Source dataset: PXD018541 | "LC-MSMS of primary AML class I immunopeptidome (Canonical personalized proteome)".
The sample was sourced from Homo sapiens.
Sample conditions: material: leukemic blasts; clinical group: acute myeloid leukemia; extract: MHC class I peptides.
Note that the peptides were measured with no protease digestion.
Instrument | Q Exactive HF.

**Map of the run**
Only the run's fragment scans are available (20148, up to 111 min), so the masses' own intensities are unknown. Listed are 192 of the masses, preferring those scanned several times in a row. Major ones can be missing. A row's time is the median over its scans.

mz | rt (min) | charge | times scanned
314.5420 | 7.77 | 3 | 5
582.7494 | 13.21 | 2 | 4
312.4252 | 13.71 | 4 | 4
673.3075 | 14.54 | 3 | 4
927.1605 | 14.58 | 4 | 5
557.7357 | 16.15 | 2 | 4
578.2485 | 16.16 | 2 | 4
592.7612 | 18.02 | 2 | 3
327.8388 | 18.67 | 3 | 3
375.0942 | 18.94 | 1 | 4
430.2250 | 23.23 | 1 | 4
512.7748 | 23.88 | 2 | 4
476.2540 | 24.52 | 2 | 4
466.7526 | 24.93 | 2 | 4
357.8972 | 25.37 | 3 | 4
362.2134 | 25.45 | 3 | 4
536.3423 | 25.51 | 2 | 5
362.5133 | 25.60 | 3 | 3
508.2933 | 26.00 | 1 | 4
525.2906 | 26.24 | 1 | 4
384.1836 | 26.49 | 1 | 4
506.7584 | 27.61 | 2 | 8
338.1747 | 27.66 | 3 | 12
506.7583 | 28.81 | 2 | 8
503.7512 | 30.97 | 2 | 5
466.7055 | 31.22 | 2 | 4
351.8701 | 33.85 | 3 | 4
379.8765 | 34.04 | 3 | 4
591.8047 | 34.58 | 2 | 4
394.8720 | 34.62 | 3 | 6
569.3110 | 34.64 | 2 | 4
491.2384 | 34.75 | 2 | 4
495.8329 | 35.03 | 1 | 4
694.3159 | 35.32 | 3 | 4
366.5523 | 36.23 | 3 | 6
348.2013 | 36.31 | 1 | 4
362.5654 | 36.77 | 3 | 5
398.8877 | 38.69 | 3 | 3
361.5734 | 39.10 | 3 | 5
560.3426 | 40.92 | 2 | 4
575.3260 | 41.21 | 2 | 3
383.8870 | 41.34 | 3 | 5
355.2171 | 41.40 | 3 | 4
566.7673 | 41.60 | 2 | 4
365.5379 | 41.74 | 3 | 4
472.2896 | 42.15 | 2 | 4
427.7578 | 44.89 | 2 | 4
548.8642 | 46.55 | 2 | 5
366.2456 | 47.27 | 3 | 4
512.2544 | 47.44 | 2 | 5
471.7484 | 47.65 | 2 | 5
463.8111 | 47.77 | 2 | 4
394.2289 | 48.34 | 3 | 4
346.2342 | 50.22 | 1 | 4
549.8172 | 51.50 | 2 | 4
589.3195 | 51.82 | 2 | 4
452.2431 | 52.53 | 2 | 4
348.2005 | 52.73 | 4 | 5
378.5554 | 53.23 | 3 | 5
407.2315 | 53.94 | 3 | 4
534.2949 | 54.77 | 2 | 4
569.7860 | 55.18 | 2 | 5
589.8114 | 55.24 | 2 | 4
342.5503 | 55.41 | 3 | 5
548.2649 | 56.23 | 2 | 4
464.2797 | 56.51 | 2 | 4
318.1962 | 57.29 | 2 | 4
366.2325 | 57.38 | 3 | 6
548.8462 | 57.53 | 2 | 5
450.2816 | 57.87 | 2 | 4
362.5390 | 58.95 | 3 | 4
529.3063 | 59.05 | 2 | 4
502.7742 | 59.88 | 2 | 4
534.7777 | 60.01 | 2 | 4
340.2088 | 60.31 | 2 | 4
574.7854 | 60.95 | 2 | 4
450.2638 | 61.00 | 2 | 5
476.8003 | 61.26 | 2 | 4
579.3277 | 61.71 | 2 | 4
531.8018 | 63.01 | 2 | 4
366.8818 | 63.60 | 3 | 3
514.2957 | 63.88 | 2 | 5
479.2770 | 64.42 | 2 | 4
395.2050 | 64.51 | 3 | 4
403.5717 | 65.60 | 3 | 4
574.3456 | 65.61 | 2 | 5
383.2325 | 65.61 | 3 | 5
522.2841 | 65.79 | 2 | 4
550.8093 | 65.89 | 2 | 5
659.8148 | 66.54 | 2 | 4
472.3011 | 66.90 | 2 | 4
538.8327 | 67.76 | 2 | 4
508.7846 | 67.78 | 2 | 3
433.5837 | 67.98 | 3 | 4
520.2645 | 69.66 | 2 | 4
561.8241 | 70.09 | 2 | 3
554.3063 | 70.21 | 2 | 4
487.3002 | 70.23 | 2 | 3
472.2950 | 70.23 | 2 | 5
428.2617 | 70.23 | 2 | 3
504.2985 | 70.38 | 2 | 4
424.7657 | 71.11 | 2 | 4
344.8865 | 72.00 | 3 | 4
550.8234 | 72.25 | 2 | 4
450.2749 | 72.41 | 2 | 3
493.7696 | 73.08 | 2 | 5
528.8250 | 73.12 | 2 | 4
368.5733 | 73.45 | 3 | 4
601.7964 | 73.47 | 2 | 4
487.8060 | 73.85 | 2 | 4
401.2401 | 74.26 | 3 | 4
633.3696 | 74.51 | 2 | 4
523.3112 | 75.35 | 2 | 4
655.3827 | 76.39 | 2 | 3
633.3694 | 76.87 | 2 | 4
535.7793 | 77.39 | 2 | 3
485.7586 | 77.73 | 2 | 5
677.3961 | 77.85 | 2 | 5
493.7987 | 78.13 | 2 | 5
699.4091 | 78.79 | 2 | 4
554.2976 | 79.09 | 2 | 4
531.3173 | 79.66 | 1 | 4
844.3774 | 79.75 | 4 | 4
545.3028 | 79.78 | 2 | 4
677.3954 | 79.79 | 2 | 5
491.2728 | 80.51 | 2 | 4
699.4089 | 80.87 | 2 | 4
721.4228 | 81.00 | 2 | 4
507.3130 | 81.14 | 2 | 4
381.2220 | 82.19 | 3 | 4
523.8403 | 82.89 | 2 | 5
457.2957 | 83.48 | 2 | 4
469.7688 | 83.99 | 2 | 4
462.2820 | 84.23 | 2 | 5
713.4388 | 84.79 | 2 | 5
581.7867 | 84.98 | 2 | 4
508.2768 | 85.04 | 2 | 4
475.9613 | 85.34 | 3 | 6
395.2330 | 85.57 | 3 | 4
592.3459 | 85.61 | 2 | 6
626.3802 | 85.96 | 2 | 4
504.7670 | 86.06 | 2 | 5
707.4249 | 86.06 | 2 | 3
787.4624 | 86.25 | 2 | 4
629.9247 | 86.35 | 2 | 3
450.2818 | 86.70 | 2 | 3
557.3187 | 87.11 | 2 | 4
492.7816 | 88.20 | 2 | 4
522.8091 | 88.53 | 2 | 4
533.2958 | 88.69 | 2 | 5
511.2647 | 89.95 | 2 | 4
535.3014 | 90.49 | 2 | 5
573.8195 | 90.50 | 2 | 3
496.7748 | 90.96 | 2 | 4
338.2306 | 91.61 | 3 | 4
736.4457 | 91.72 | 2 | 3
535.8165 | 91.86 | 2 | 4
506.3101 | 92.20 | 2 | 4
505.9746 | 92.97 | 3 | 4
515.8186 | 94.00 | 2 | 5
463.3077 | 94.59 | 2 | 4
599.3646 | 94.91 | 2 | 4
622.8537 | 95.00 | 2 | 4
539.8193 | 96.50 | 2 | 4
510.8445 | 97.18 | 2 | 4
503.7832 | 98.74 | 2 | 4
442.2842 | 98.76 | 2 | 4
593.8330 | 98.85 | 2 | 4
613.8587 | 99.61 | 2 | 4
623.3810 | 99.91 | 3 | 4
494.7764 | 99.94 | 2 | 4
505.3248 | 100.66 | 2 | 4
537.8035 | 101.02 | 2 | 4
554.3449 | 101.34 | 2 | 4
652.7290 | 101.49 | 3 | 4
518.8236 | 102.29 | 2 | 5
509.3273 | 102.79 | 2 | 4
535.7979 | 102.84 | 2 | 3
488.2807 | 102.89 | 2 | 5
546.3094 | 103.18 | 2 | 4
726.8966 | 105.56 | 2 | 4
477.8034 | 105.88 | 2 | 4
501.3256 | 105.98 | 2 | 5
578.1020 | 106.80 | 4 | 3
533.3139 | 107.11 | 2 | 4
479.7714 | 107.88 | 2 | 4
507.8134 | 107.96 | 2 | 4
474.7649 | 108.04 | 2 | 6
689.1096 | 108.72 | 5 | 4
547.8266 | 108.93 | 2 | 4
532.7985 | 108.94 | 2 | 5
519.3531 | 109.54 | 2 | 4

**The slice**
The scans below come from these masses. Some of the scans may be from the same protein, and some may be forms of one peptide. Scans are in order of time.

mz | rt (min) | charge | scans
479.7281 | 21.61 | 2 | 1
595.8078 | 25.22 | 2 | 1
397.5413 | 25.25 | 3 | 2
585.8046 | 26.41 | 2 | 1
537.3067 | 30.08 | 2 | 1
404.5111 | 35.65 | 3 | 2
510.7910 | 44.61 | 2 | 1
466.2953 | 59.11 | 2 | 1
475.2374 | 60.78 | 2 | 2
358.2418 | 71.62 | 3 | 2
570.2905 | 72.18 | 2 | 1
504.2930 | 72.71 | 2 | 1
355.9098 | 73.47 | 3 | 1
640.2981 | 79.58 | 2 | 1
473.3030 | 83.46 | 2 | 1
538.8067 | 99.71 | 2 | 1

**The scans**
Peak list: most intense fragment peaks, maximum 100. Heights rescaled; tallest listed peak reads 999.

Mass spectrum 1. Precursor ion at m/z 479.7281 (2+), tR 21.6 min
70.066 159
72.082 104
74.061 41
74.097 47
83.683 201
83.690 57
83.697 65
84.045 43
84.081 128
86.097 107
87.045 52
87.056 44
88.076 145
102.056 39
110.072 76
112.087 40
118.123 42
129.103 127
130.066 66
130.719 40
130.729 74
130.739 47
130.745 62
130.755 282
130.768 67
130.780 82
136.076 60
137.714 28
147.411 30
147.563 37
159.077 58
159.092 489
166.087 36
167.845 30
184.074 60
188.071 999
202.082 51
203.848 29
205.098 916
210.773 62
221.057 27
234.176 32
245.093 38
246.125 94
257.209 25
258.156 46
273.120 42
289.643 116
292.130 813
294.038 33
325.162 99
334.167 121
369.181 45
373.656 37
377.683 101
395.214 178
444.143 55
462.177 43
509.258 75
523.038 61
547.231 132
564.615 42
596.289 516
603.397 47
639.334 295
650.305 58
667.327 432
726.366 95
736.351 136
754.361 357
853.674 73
Peaks accounted for: 205.098 y1+ +W, 292.130 y2+ +S, 258.156 b2+ +RT, 395.214 b3+ +H, 509.258 b4+ +N, 596.289 b5+ +S, 667.327 b6+ +A, 334.167 b6++, 754.361 b7+ +S, 377.683 b7++, 246.125 b4-H2O++, 289.643 b5-H2O++, 650.305 b6-NH3+, 325.162 b6-H2O++, 736.351 b7-H2O+, 639.334 a6+, 726.366 a7+, 159.077 int. SA, 184.074 int. NS-H2O, 202.082 int. NS, 273.120 int. NSA, 74.061 T immonium, 87.056 N immonium, 110.072 H immonium, 112.087 R-NH3 immonium, 159.092 W immonium
Best hit: RTHNSASW
Assignment confidence: confident
Close rivals: nothing close
Source protein: Granzyme A (GZMA, P12544)

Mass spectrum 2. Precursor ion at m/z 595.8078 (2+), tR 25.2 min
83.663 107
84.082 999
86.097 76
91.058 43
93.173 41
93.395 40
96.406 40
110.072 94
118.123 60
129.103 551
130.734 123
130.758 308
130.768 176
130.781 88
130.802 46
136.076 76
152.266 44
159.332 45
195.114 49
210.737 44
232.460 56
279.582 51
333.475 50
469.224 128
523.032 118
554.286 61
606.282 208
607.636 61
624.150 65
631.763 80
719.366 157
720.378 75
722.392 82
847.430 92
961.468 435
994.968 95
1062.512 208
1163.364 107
Peaks accounted for: 469.224 y3+ +RMY, 606.282 y4+ +H, 719.366 y5+ +L, 847.430 y6+ +Q, 961.468 y7+ +N, 1062.512 y8+ +T, 722.392 b6+, 84.082 K-NH3 immonium, 86.097 L/I immonium, 110.072 H immonium, 136.076 Y immonium
Best hit: KTNQLHRMY
Assignment confidence: confident
Close rivals: nothing close
Source protein: COMM domain-containing protein 3 (COMMD3, Q9UBI1)

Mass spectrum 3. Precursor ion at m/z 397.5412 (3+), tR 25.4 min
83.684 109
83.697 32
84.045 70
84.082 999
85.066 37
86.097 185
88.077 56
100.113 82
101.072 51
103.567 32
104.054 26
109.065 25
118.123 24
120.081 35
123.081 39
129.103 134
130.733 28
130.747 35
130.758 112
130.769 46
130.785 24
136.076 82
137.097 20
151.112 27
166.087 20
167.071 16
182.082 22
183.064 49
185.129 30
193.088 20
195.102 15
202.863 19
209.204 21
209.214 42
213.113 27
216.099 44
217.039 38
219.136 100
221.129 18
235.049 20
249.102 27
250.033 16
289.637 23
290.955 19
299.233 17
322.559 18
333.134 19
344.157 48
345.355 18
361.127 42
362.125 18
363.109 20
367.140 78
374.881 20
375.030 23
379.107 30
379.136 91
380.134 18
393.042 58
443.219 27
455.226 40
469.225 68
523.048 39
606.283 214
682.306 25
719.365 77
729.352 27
Same neutral mass as scan 2, in a different charge state and at about the same time. The peaks in common include that scan's y3+, y4+ and y5+.
Peaks accounted for: 182.082 y1+ +Y, 469.225 y3+ +RM, 606.283 y4+ +H, 719.365 y5+ +L, 455.226 b4-NH3+, 84.045 Q-NH3 immonium, 84.082 K-NH3 immonium, 86.097 L/I immonium, 101.072 Q immonium, 104.054 M immonium, 136.076 Y immonium
Best hit: KTNQLHRMY
Assignment confidence: confident
Close rivals: nothing close
Source protein: COMM domain-containing protein 3 (COMMD3, Q9UBI1)

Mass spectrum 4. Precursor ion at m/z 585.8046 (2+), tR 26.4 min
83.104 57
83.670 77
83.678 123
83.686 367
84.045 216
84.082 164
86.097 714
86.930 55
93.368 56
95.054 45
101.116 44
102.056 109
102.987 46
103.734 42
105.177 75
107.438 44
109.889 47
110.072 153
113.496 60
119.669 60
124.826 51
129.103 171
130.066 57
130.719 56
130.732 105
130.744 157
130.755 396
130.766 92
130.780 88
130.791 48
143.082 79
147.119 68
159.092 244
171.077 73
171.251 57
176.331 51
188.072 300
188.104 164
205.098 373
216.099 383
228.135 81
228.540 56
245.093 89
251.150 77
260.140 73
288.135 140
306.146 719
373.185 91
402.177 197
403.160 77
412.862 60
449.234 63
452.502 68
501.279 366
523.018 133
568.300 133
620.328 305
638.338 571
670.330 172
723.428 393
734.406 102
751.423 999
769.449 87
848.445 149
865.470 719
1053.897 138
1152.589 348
Peaks accounted for: 205.098 y1+ +W, 306.146 y2+ +T, 670.330 y5+ +HIN, 373.185 b3+ +ESR, 501.279 b4+ +K, 638.338 b5+ +H, 751.423 b6+ +I, 865.470 b7+ +N, 288.135 y2-H2O+, 402.177 y3-H2O+, 403.160 y3-NH3+, 620.328 b5-H2O+, 848.445 b7-NH3+, 102.056 a1+, 723.428 a6+, 188.104 int. NT-CO, 216.099 int. NT, 228.135 int. IN, 251.150 int. HI, 84.045 E-H2O immonium, 84.082 K-NH3 immonium, 86.097 L/I immonium, 110.072 H immonium, 159.092 W immonium
Best hit: ESRKHINTW
Assignment confidence: confident
Close rivals: nothing close
Source protein: Serpin B9 (SERPINB9, P50453)

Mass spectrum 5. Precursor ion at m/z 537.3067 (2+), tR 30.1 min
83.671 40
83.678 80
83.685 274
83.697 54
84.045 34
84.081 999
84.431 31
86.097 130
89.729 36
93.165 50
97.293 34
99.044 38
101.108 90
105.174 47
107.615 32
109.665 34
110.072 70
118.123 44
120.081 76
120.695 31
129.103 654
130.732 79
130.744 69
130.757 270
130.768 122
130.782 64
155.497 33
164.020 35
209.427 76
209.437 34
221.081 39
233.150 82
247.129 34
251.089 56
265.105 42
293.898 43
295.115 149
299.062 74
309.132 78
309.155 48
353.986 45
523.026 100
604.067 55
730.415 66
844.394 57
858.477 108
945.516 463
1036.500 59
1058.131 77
Peaks accounted for: 233.150 y2+ +TL, 730.415 y6+, 858.477 y7+ +Q, 945.516 y8+ +S, 101.108 a1+, 84.045 Q-NH3 immonium, 84.081 K-NH3 immonium, 86.097 L/I immonium
Best hit: KSQQNRVTL
Assignment confidence: fairly confident
Close rivals: nothing close
Source protein: Inverted formin-2 (INF2, Q27J81)

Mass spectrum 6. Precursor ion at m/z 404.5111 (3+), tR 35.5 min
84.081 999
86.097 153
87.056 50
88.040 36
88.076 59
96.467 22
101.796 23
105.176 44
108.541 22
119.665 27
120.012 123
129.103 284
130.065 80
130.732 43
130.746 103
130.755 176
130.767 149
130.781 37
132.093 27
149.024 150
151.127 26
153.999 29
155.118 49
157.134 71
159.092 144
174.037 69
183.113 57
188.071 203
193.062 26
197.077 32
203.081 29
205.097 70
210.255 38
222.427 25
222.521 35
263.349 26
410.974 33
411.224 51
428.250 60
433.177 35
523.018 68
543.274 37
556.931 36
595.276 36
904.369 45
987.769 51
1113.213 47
Peaks accounted for: 205.097 y1+ +W, 595.276 y4+ +RM(+15.99)S, 86.097 L/I immonium, 159.092 W immonium
Best hit: SSPCELRM(+15.99)SW
Assignment confidence: tentative
Close rivals: nothing close
Source protein: ALK tyrosine kinase receptor (ALK, Q9UM73), if the peptide is right

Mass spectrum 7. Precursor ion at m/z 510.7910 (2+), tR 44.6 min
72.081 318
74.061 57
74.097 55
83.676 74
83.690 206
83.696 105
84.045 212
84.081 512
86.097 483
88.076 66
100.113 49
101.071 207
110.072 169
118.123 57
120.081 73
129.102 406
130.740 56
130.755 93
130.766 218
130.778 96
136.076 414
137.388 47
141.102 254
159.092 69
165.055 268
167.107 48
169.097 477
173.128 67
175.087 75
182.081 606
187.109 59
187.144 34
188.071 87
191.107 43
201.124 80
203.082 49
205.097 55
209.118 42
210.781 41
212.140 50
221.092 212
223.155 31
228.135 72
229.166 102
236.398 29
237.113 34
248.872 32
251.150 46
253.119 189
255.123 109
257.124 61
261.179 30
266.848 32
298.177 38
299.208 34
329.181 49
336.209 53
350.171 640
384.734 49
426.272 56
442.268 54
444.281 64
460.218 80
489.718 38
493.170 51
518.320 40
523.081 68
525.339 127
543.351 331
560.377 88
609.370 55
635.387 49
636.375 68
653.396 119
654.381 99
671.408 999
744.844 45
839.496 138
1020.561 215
Peaks accounted for: 182.081 y1+ +Y, 253.119 y2+ +A, 350.171 y3+ +P, 444.281 b4+, 543.351 b5+ +V, 671.408 b6+ +Q, 336.209 b6++, 384.734 b7++ +P, 839.496 b8+ +A, 460.218 y4-H2O+, 212.140 b2-H2O+, 426.272 b4-H2O+, 525.339 b5-H2O+, 653.396 b6-H2O+, 654.381 b6-NH3+, 141.102 int. PA-CO, 169.097 int. PA, 173.128 int. TV-CO, 201.124 int. TV, 228.135 int. VQ, 329.181 int. TVQ, 442.268 int. LTVQ, 72.081 V immonium, 74.061 T immonium, 84.045 Q-NH3 immonium, 84.081 K-NH3 immonium, 86.097 L/I immonium, 101.071 Q immonium, 136.076 Y immonium
Best hit: KTLTVQPAY
Assignment confidence: confident
Close rivals: nothing close
Source protein: Protein furry homolog (FRY, Q5TBA9)

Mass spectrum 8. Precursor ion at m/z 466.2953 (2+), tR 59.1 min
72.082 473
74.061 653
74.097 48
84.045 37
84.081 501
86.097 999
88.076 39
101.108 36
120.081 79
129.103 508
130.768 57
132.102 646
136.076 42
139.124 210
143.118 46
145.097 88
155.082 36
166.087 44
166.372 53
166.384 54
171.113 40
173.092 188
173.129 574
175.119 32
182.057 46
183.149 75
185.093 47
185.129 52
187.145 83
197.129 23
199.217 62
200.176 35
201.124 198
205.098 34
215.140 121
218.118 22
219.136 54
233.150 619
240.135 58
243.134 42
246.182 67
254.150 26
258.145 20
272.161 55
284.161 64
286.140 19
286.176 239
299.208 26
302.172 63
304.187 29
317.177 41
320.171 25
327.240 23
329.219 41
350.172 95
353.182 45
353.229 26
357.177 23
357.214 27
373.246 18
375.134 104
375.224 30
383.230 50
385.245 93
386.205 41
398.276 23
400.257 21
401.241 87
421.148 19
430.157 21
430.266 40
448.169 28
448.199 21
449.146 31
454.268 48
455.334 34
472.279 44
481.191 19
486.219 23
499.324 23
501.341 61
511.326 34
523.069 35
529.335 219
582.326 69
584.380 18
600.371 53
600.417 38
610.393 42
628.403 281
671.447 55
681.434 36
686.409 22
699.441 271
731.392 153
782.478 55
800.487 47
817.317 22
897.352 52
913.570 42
Peaks accounted for: 132.102 y1+ +L, 233.150 y2+ +T, 304.187 y3+ +A, 329.219 b3+ +KVT, 430.266 b4+ +T, 529.335 b5+ +V, 628.403 b6+ +V, 699.441 b7+ +A, 800.487 b8+ +T, 215.140 y2-H2O+, 286.176 y3-H2O+, 385.245 y4-H2O+, 686.409 y7-H2O+, 511.326 b5-H2O+, 610.393 b6-H2O+, 681.434 b7-H2O+, 782.478 b8-H2O+, 101.108 a1+, 200.176 a2+, 501.341 a5+, 671.447 a7+, 143.118 int. VA-CO, 145.097 int. AT-CO, 155.082 int. AT-H2O, 171.113 int. VA, 173.092 int. AT, 173.129 int. VT-CO, 201.124 int. VT, 254.150 int. VAT-H2O, 272.161 int. VAT, 284.161 int. VTT-H2O, 302.172 int. VTT, 401.241 int. VTTV, 72.082 V immonium, 74.061 T immonium, 84.081 K-NH3 immonium, 86.097 L/I immonium
Best hit: KVTTVVATL
Assignment confidence: confident
Close rivals: nothing close
Source protein: Glycogen synthase kinase-3 alpha (GSK3A, P49840)

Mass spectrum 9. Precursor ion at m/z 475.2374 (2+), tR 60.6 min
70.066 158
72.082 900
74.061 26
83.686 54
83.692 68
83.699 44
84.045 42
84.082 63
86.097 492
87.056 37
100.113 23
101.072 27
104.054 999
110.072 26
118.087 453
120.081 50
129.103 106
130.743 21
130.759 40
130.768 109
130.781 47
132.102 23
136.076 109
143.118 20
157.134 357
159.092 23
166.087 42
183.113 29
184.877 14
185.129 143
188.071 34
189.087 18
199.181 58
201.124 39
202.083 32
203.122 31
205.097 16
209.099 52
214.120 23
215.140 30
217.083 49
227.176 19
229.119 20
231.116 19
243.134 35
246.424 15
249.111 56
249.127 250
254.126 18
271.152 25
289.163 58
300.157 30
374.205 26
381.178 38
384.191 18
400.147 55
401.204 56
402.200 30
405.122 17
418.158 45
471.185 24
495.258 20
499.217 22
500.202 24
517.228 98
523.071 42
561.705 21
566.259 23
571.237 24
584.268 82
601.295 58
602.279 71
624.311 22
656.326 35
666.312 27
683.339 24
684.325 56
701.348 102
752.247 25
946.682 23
Peaks accounted for: 118.087 y1+ +V, 249.127 y2+ +M, 185.129 b2+ +AL, 300.157 b3+ +D, 401.204 b4+ +T, 602.279 b6+ +SN, 701.348 b7+ +V, 231.116 y2-H2O+, 584.268 b6-H2O+, 683.339 b7-H2O+, 684.325 b7-NH3+, 157.134 a2+, 189.087 int. TS, 201.124 int. LD-CO, 202.083 int. SN, 214.120 int. NV, 217.083 int. DT, 229.119 int. LD, 402.200 int. TSNV, 418.158 int. DTSN, 72.082 V immonium, 74.061 T immonium, 86.097 L/I immonium, 87.056 N immonium, 104.054 M immonium
Best hit: ALDTSNVMV
Assignment confidence: confident
Close rivals: nothing close
Source protein: Inverted formin-2 (INF2, Q27J81)

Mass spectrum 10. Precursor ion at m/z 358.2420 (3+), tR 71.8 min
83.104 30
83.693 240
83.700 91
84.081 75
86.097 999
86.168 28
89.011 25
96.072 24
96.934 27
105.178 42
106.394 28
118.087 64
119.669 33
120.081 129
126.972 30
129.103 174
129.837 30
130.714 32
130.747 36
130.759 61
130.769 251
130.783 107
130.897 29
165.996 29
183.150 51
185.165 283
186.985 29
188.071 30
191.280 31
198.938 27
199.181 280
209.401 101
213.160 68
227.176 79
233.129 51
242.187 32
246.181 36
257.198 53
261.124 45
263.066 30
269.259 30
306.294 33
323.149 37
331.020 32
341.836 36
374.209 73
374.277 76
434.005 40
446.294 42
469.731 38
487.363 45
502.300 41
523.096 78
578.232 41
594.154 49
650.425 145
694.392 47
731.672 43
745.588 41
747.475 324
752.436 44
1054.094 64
Peaks accounted for: 118.087 y1+ +V, 246.181 y2+ +K, 374.277 y3+ +K, 487.363 y4+ +I, 650.425 y5+ +Y, 747.475 y6+ +P, 213.160 b2+ +VL, 185.165 a2+, 374.209 int. LPY, 502.300 int. PYIK, 84.081 K-NH3 immonium, 86.097 L/I immonium
Best hit: VLLPYIKKV
Assignment confidence: confident
Close rivals: nothing close
Source protein: Protein furry homolog (FRY, Q5TBA9)

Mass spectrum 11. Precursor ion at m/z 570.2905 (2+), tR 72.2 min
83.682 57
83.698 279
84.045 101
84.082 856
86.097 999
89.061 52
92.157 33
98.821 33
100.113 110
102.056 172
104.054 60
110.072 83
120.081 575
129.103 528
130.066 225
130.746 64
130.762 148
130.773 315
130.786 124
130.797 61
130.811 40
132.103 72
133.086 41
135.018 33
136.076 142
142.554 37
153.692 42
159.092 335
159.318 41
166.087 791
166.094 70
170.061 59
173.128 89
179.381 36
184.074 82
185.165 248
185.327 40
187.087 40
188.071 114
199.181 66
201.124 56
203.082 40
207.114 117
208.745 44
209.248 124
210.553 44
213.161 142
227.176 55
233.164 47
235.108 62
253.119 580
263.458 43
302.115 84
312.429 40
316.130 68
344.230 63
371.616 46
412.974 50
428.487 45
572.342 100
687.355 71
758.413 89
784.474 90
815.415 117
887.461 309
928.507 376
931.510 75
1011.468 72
Peaks accounted for: 166.087 y1+ +F, 253.119 y2+ +S, 1011.468 y8+, 344.230 b3+ +KSK, 572.342 b5+ +LD, 758.413 b6+ +W, 887.461 b7+ +E, 235.108 y2-H2O+, 84.045 E-H2O immonium, 84.082 K-NH3 immonium, 86.097 L/I immonium, 102.056 E immonium, 120.081 F immonium, 159.092 W immonium
Best hit: KSKLDWESF
Assignment confidence: confident
Close rivals: nothing close
Source protein: Craniofacial development protein 1 (CFDP1, Q9UEE9)

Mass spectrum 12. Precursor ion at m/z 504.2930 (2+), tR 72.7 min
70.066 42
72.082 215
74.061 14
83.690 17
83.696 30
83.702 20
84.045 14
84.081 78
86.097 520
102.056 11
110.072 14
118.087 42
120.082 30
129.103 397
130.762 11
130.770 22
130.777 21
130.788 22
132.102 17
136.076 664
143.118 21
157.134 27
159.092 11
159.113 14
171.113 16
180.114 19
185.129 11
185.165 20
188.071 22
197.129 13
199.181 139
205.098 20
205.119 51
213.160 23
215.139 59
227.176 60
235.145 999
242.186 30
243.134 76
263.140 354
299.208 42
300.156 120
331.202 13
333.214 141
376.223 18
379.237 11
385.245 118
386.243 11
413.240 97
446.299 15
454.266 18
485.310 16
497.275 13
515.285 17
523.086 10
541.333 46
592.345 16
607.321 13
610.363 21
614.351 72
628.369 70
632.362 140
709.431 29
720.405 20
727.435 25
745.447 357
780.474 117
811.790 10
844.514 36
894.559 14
Peaks accounted for: 118.087 y1+ +V, 205.119 y2+ +S, 333.214 y3+ +K, 446.299 y4+ +L, 632.362 y6+ +EG, 745.447 y7+ +L, 844.514 y8+ +V, 263.140 b2+ +YV, 376.223 b3+ +L, 215.139 y4-NH3++, 485.310 y5-H2O+, 614.351 y6-H2O+, 727.435 y7-H2O+, 235.145 a2+, 143.118 int. GL-CO, 171.113 int. GL, 185.165 int. VL-CO, 213.160 int. VL, 242.186 int. LK, 243.134 int. LE, 299.208 int. GLK, 300.156 int. LEG, 386.243 int. GLKS, 413.240 int. LEGL, 72.082 V immonium, 84.045 E-H2O immonium, 84.081 K-NH3 immonium, 86.097 L/I immonium, 102.056 E immonium, 136.076 Y immonium
Best hit: YVLEGLKSV
Assignment confidence: confident
Close rivals: nothing close
Source protein: Erythroid differentiation-related factor 1 (EDRF1, Q3B7T1)

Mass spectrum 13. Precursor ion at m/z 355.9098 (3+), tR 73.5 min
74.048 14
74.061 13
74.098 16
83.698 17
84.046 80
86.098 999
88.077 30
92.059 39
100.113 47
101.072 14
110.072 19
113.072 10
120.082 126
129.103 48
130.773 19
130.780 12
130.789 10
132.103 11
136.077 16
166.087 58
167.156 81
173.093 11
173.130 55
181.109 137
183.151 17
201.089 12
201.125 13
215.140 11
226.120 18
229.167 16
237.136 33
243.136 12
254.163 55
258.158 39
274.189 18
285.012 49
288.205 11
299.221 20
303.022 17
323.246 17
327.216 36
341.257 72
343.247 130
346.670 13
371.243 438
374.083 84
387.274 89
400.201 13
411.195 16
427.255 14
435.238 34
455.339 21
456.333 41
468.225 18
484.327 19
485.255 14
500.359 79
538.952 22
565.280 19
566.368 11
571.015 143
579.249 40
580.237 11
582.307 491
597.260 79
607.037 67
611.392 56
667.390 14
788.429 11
Peaks accounted for: 132.103 y1+ +I, 288.205 y2+ +R, 387.274 y3+ +V, 500.359 y4+ +L, 341.257 b3+ +KLV, 566.368 b5+ +PQ, 611.392 y5-NH3+, 323.246 b3-H2O+, 84.046 Q-NH3 immonium, 86.098 L/I immonium, 101.072 Q immonium
Best hit: KLVPQLVRI
Assignment confidence: confident
Close rivals: nothing close
Source protein: AP-1 complex subunit gamma-1 (AP1G1, O43747)

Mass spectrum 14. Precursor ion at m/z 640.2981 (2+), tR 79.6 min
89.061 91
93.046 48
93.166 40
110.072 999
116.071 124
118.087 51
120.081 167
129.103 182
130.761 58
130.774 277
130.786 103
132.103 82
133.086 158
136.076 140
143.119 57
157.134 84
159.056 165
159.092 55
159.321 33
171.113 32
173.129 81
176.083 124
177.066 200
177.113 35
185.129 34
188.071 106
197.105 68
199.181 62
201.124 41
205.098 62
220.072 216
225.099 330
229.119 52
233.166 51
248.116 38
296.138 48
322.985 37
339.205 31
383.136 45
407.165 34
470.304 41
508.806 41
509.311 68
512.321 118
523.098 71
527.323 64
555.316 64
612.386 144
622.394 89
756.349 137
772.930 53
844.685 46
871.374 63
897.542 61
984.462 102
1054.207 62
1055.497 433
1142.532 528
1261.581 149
Peaks accounted for: 205.098 y1+ +W, 871.374 y6+, 984.462 y7+ +L, 1055.497 y8+ +A, 1142.532 y9+ +S, 225.099 b2+ +HS, 296.138 b3+ +A, 756.349 b7+, 197.105 a2+, 157.134 int. AL-CO, 185.129 int. AL, 201.124 int. LD-CO, 229.119 int. LD, 110.072 H immonium, 136.076 Y immonium, 159.092 W immonium
Best hit: HSALDMTRYW
Assignment confidence: confident
Close rivals: nothing close
Source protein: RING finger and CHY zinc finger domain-containing protein 1 (RCHY1, Q96PM5)

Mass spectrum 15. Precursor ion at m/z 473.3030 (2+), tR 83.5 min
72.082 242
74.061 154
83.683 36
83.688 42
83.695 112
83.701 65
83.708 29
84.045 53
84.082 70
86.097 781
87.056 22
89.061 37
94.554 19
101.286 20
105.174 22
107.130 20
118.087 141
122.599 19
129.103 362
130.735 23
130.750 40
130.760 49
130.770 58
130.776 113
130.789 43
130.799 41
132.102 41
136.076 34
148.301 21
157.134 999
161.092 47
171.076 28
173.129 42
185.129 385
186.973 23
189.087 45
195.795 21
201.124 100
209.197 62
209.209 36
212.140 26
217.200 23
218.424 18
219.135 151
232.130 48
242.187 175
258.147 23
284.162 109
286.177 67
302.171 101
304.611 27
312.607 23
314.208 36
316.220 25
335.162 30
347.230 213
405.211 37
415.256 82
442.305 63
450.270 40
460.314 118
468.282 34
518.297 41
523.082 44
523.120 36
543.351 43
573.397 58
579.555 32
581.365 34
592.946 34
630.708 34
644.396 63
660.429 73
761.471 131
Peaks accounted for: 118.087 y1+ +V, 219.135 y2+ +T, 347.230 y3+ +K, 460.314 y4+ +L, 573.397 y5+ +L, 660.429 y6+ +S, 761.471 y7+ +T, 185.129 b2+ +AL, 286.177 b3+ +T, 201.124 y2-H2O+, 442.305 y4-H2O+, 468.282 b5-H2O+, 581.365 b6-H2O+, 157.134 a2+, 161.092 int. TS-CO, 171.076 int. TS-H2O, 189.087 int. TS, 242.187 int. LK, 284.162 int. LTS-H2O, 302.171 int. LTS, 314.208 int. SLL, 415.256 int. LTSL, 72.082 V immonium, 74.061 T immonium, 84.082 K-NH3 immonium, 86.097 L/I immonium
Best hit: ALTSLLKTV
Assignment confidence: confident
Close rivals: nothing close
Source protein: AP-1 complex subunit gamma-1 (AP1G1, O43747)

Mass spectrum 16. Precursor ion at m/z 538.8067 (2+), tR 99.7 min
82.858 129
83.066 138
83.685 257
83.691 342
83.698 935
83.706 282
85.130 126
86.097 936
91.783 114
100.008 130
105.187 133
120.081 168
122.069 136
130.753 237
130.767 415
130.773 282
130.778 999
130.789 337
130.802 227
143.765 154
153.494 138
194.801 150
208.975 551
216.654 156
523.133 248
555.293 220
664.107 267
Peaks accounted for: no ion series assigned
Best hit: unassigned

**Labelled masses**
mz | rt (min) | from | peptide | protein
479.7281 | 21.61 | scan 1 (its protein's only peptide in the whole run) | RTHNSASW | GZMA (rests on one peptide)
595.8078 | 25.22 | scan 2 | KTNQLHRMY | COMMD3
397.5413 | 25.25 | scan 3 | KTNQLHRMY | COMMD3
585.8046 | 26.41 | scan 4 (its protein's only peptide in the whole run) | ESRKHINTW | SERPINB9 (rests on one peptide)
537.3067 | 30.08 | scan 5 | KSQQNRVTL | INF2
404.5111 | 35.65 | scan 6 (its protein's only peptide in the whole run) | SSPCELRM(+15.99)SW (uncertain) | ALK, if the peptide is right (rests on one peptide)
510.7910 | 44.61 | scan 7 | KTLTVQPAY | FRY
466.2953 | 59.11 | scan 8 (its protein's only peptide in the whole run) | KVTTVVATL | GSK3A (rests on one peptide)
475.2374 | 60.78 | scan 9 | ALDTSNVMV | INF2
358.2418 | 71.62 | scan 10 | VLLPYIKKV | FRY
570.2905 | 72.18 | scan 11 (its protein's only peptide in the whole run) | KSKLDWESF | CFDP1 (rests on one peptide)
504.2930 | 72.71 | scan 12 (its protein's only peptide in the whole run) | YVLEGLKSV | EDRF1 (rests on one peptide)
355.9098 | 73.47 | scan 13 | KLVPQLVRI | AP1G1
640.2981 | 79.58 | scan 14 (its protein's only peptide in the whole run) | HSALDMTRYW | RCHY1 (rests on one peptide)
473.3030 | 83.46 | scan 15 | ALTSLLKTV | AP1G1
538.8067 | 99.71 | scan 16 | not assigned | -

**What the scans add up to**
- Scans 5 and 9: 2 peptides of Inverted formin-2 (INF2, Q27J81). These scans cover residues 131-139 and 792-800 of its 1249 residues.
- Scans 7 and 10: 2 peptides of Protein furry homolog (FRY, Q5TBA9). These scans cover residues 1470-1478 and 1720-1728 of its 3013 residues.
- Scans 13 and 15: 2 peptides of AP-1 complex subunit gamma-1 (AP1G1, O43747). These scans cover residues 214-222 and 328-336 of its 822 residues.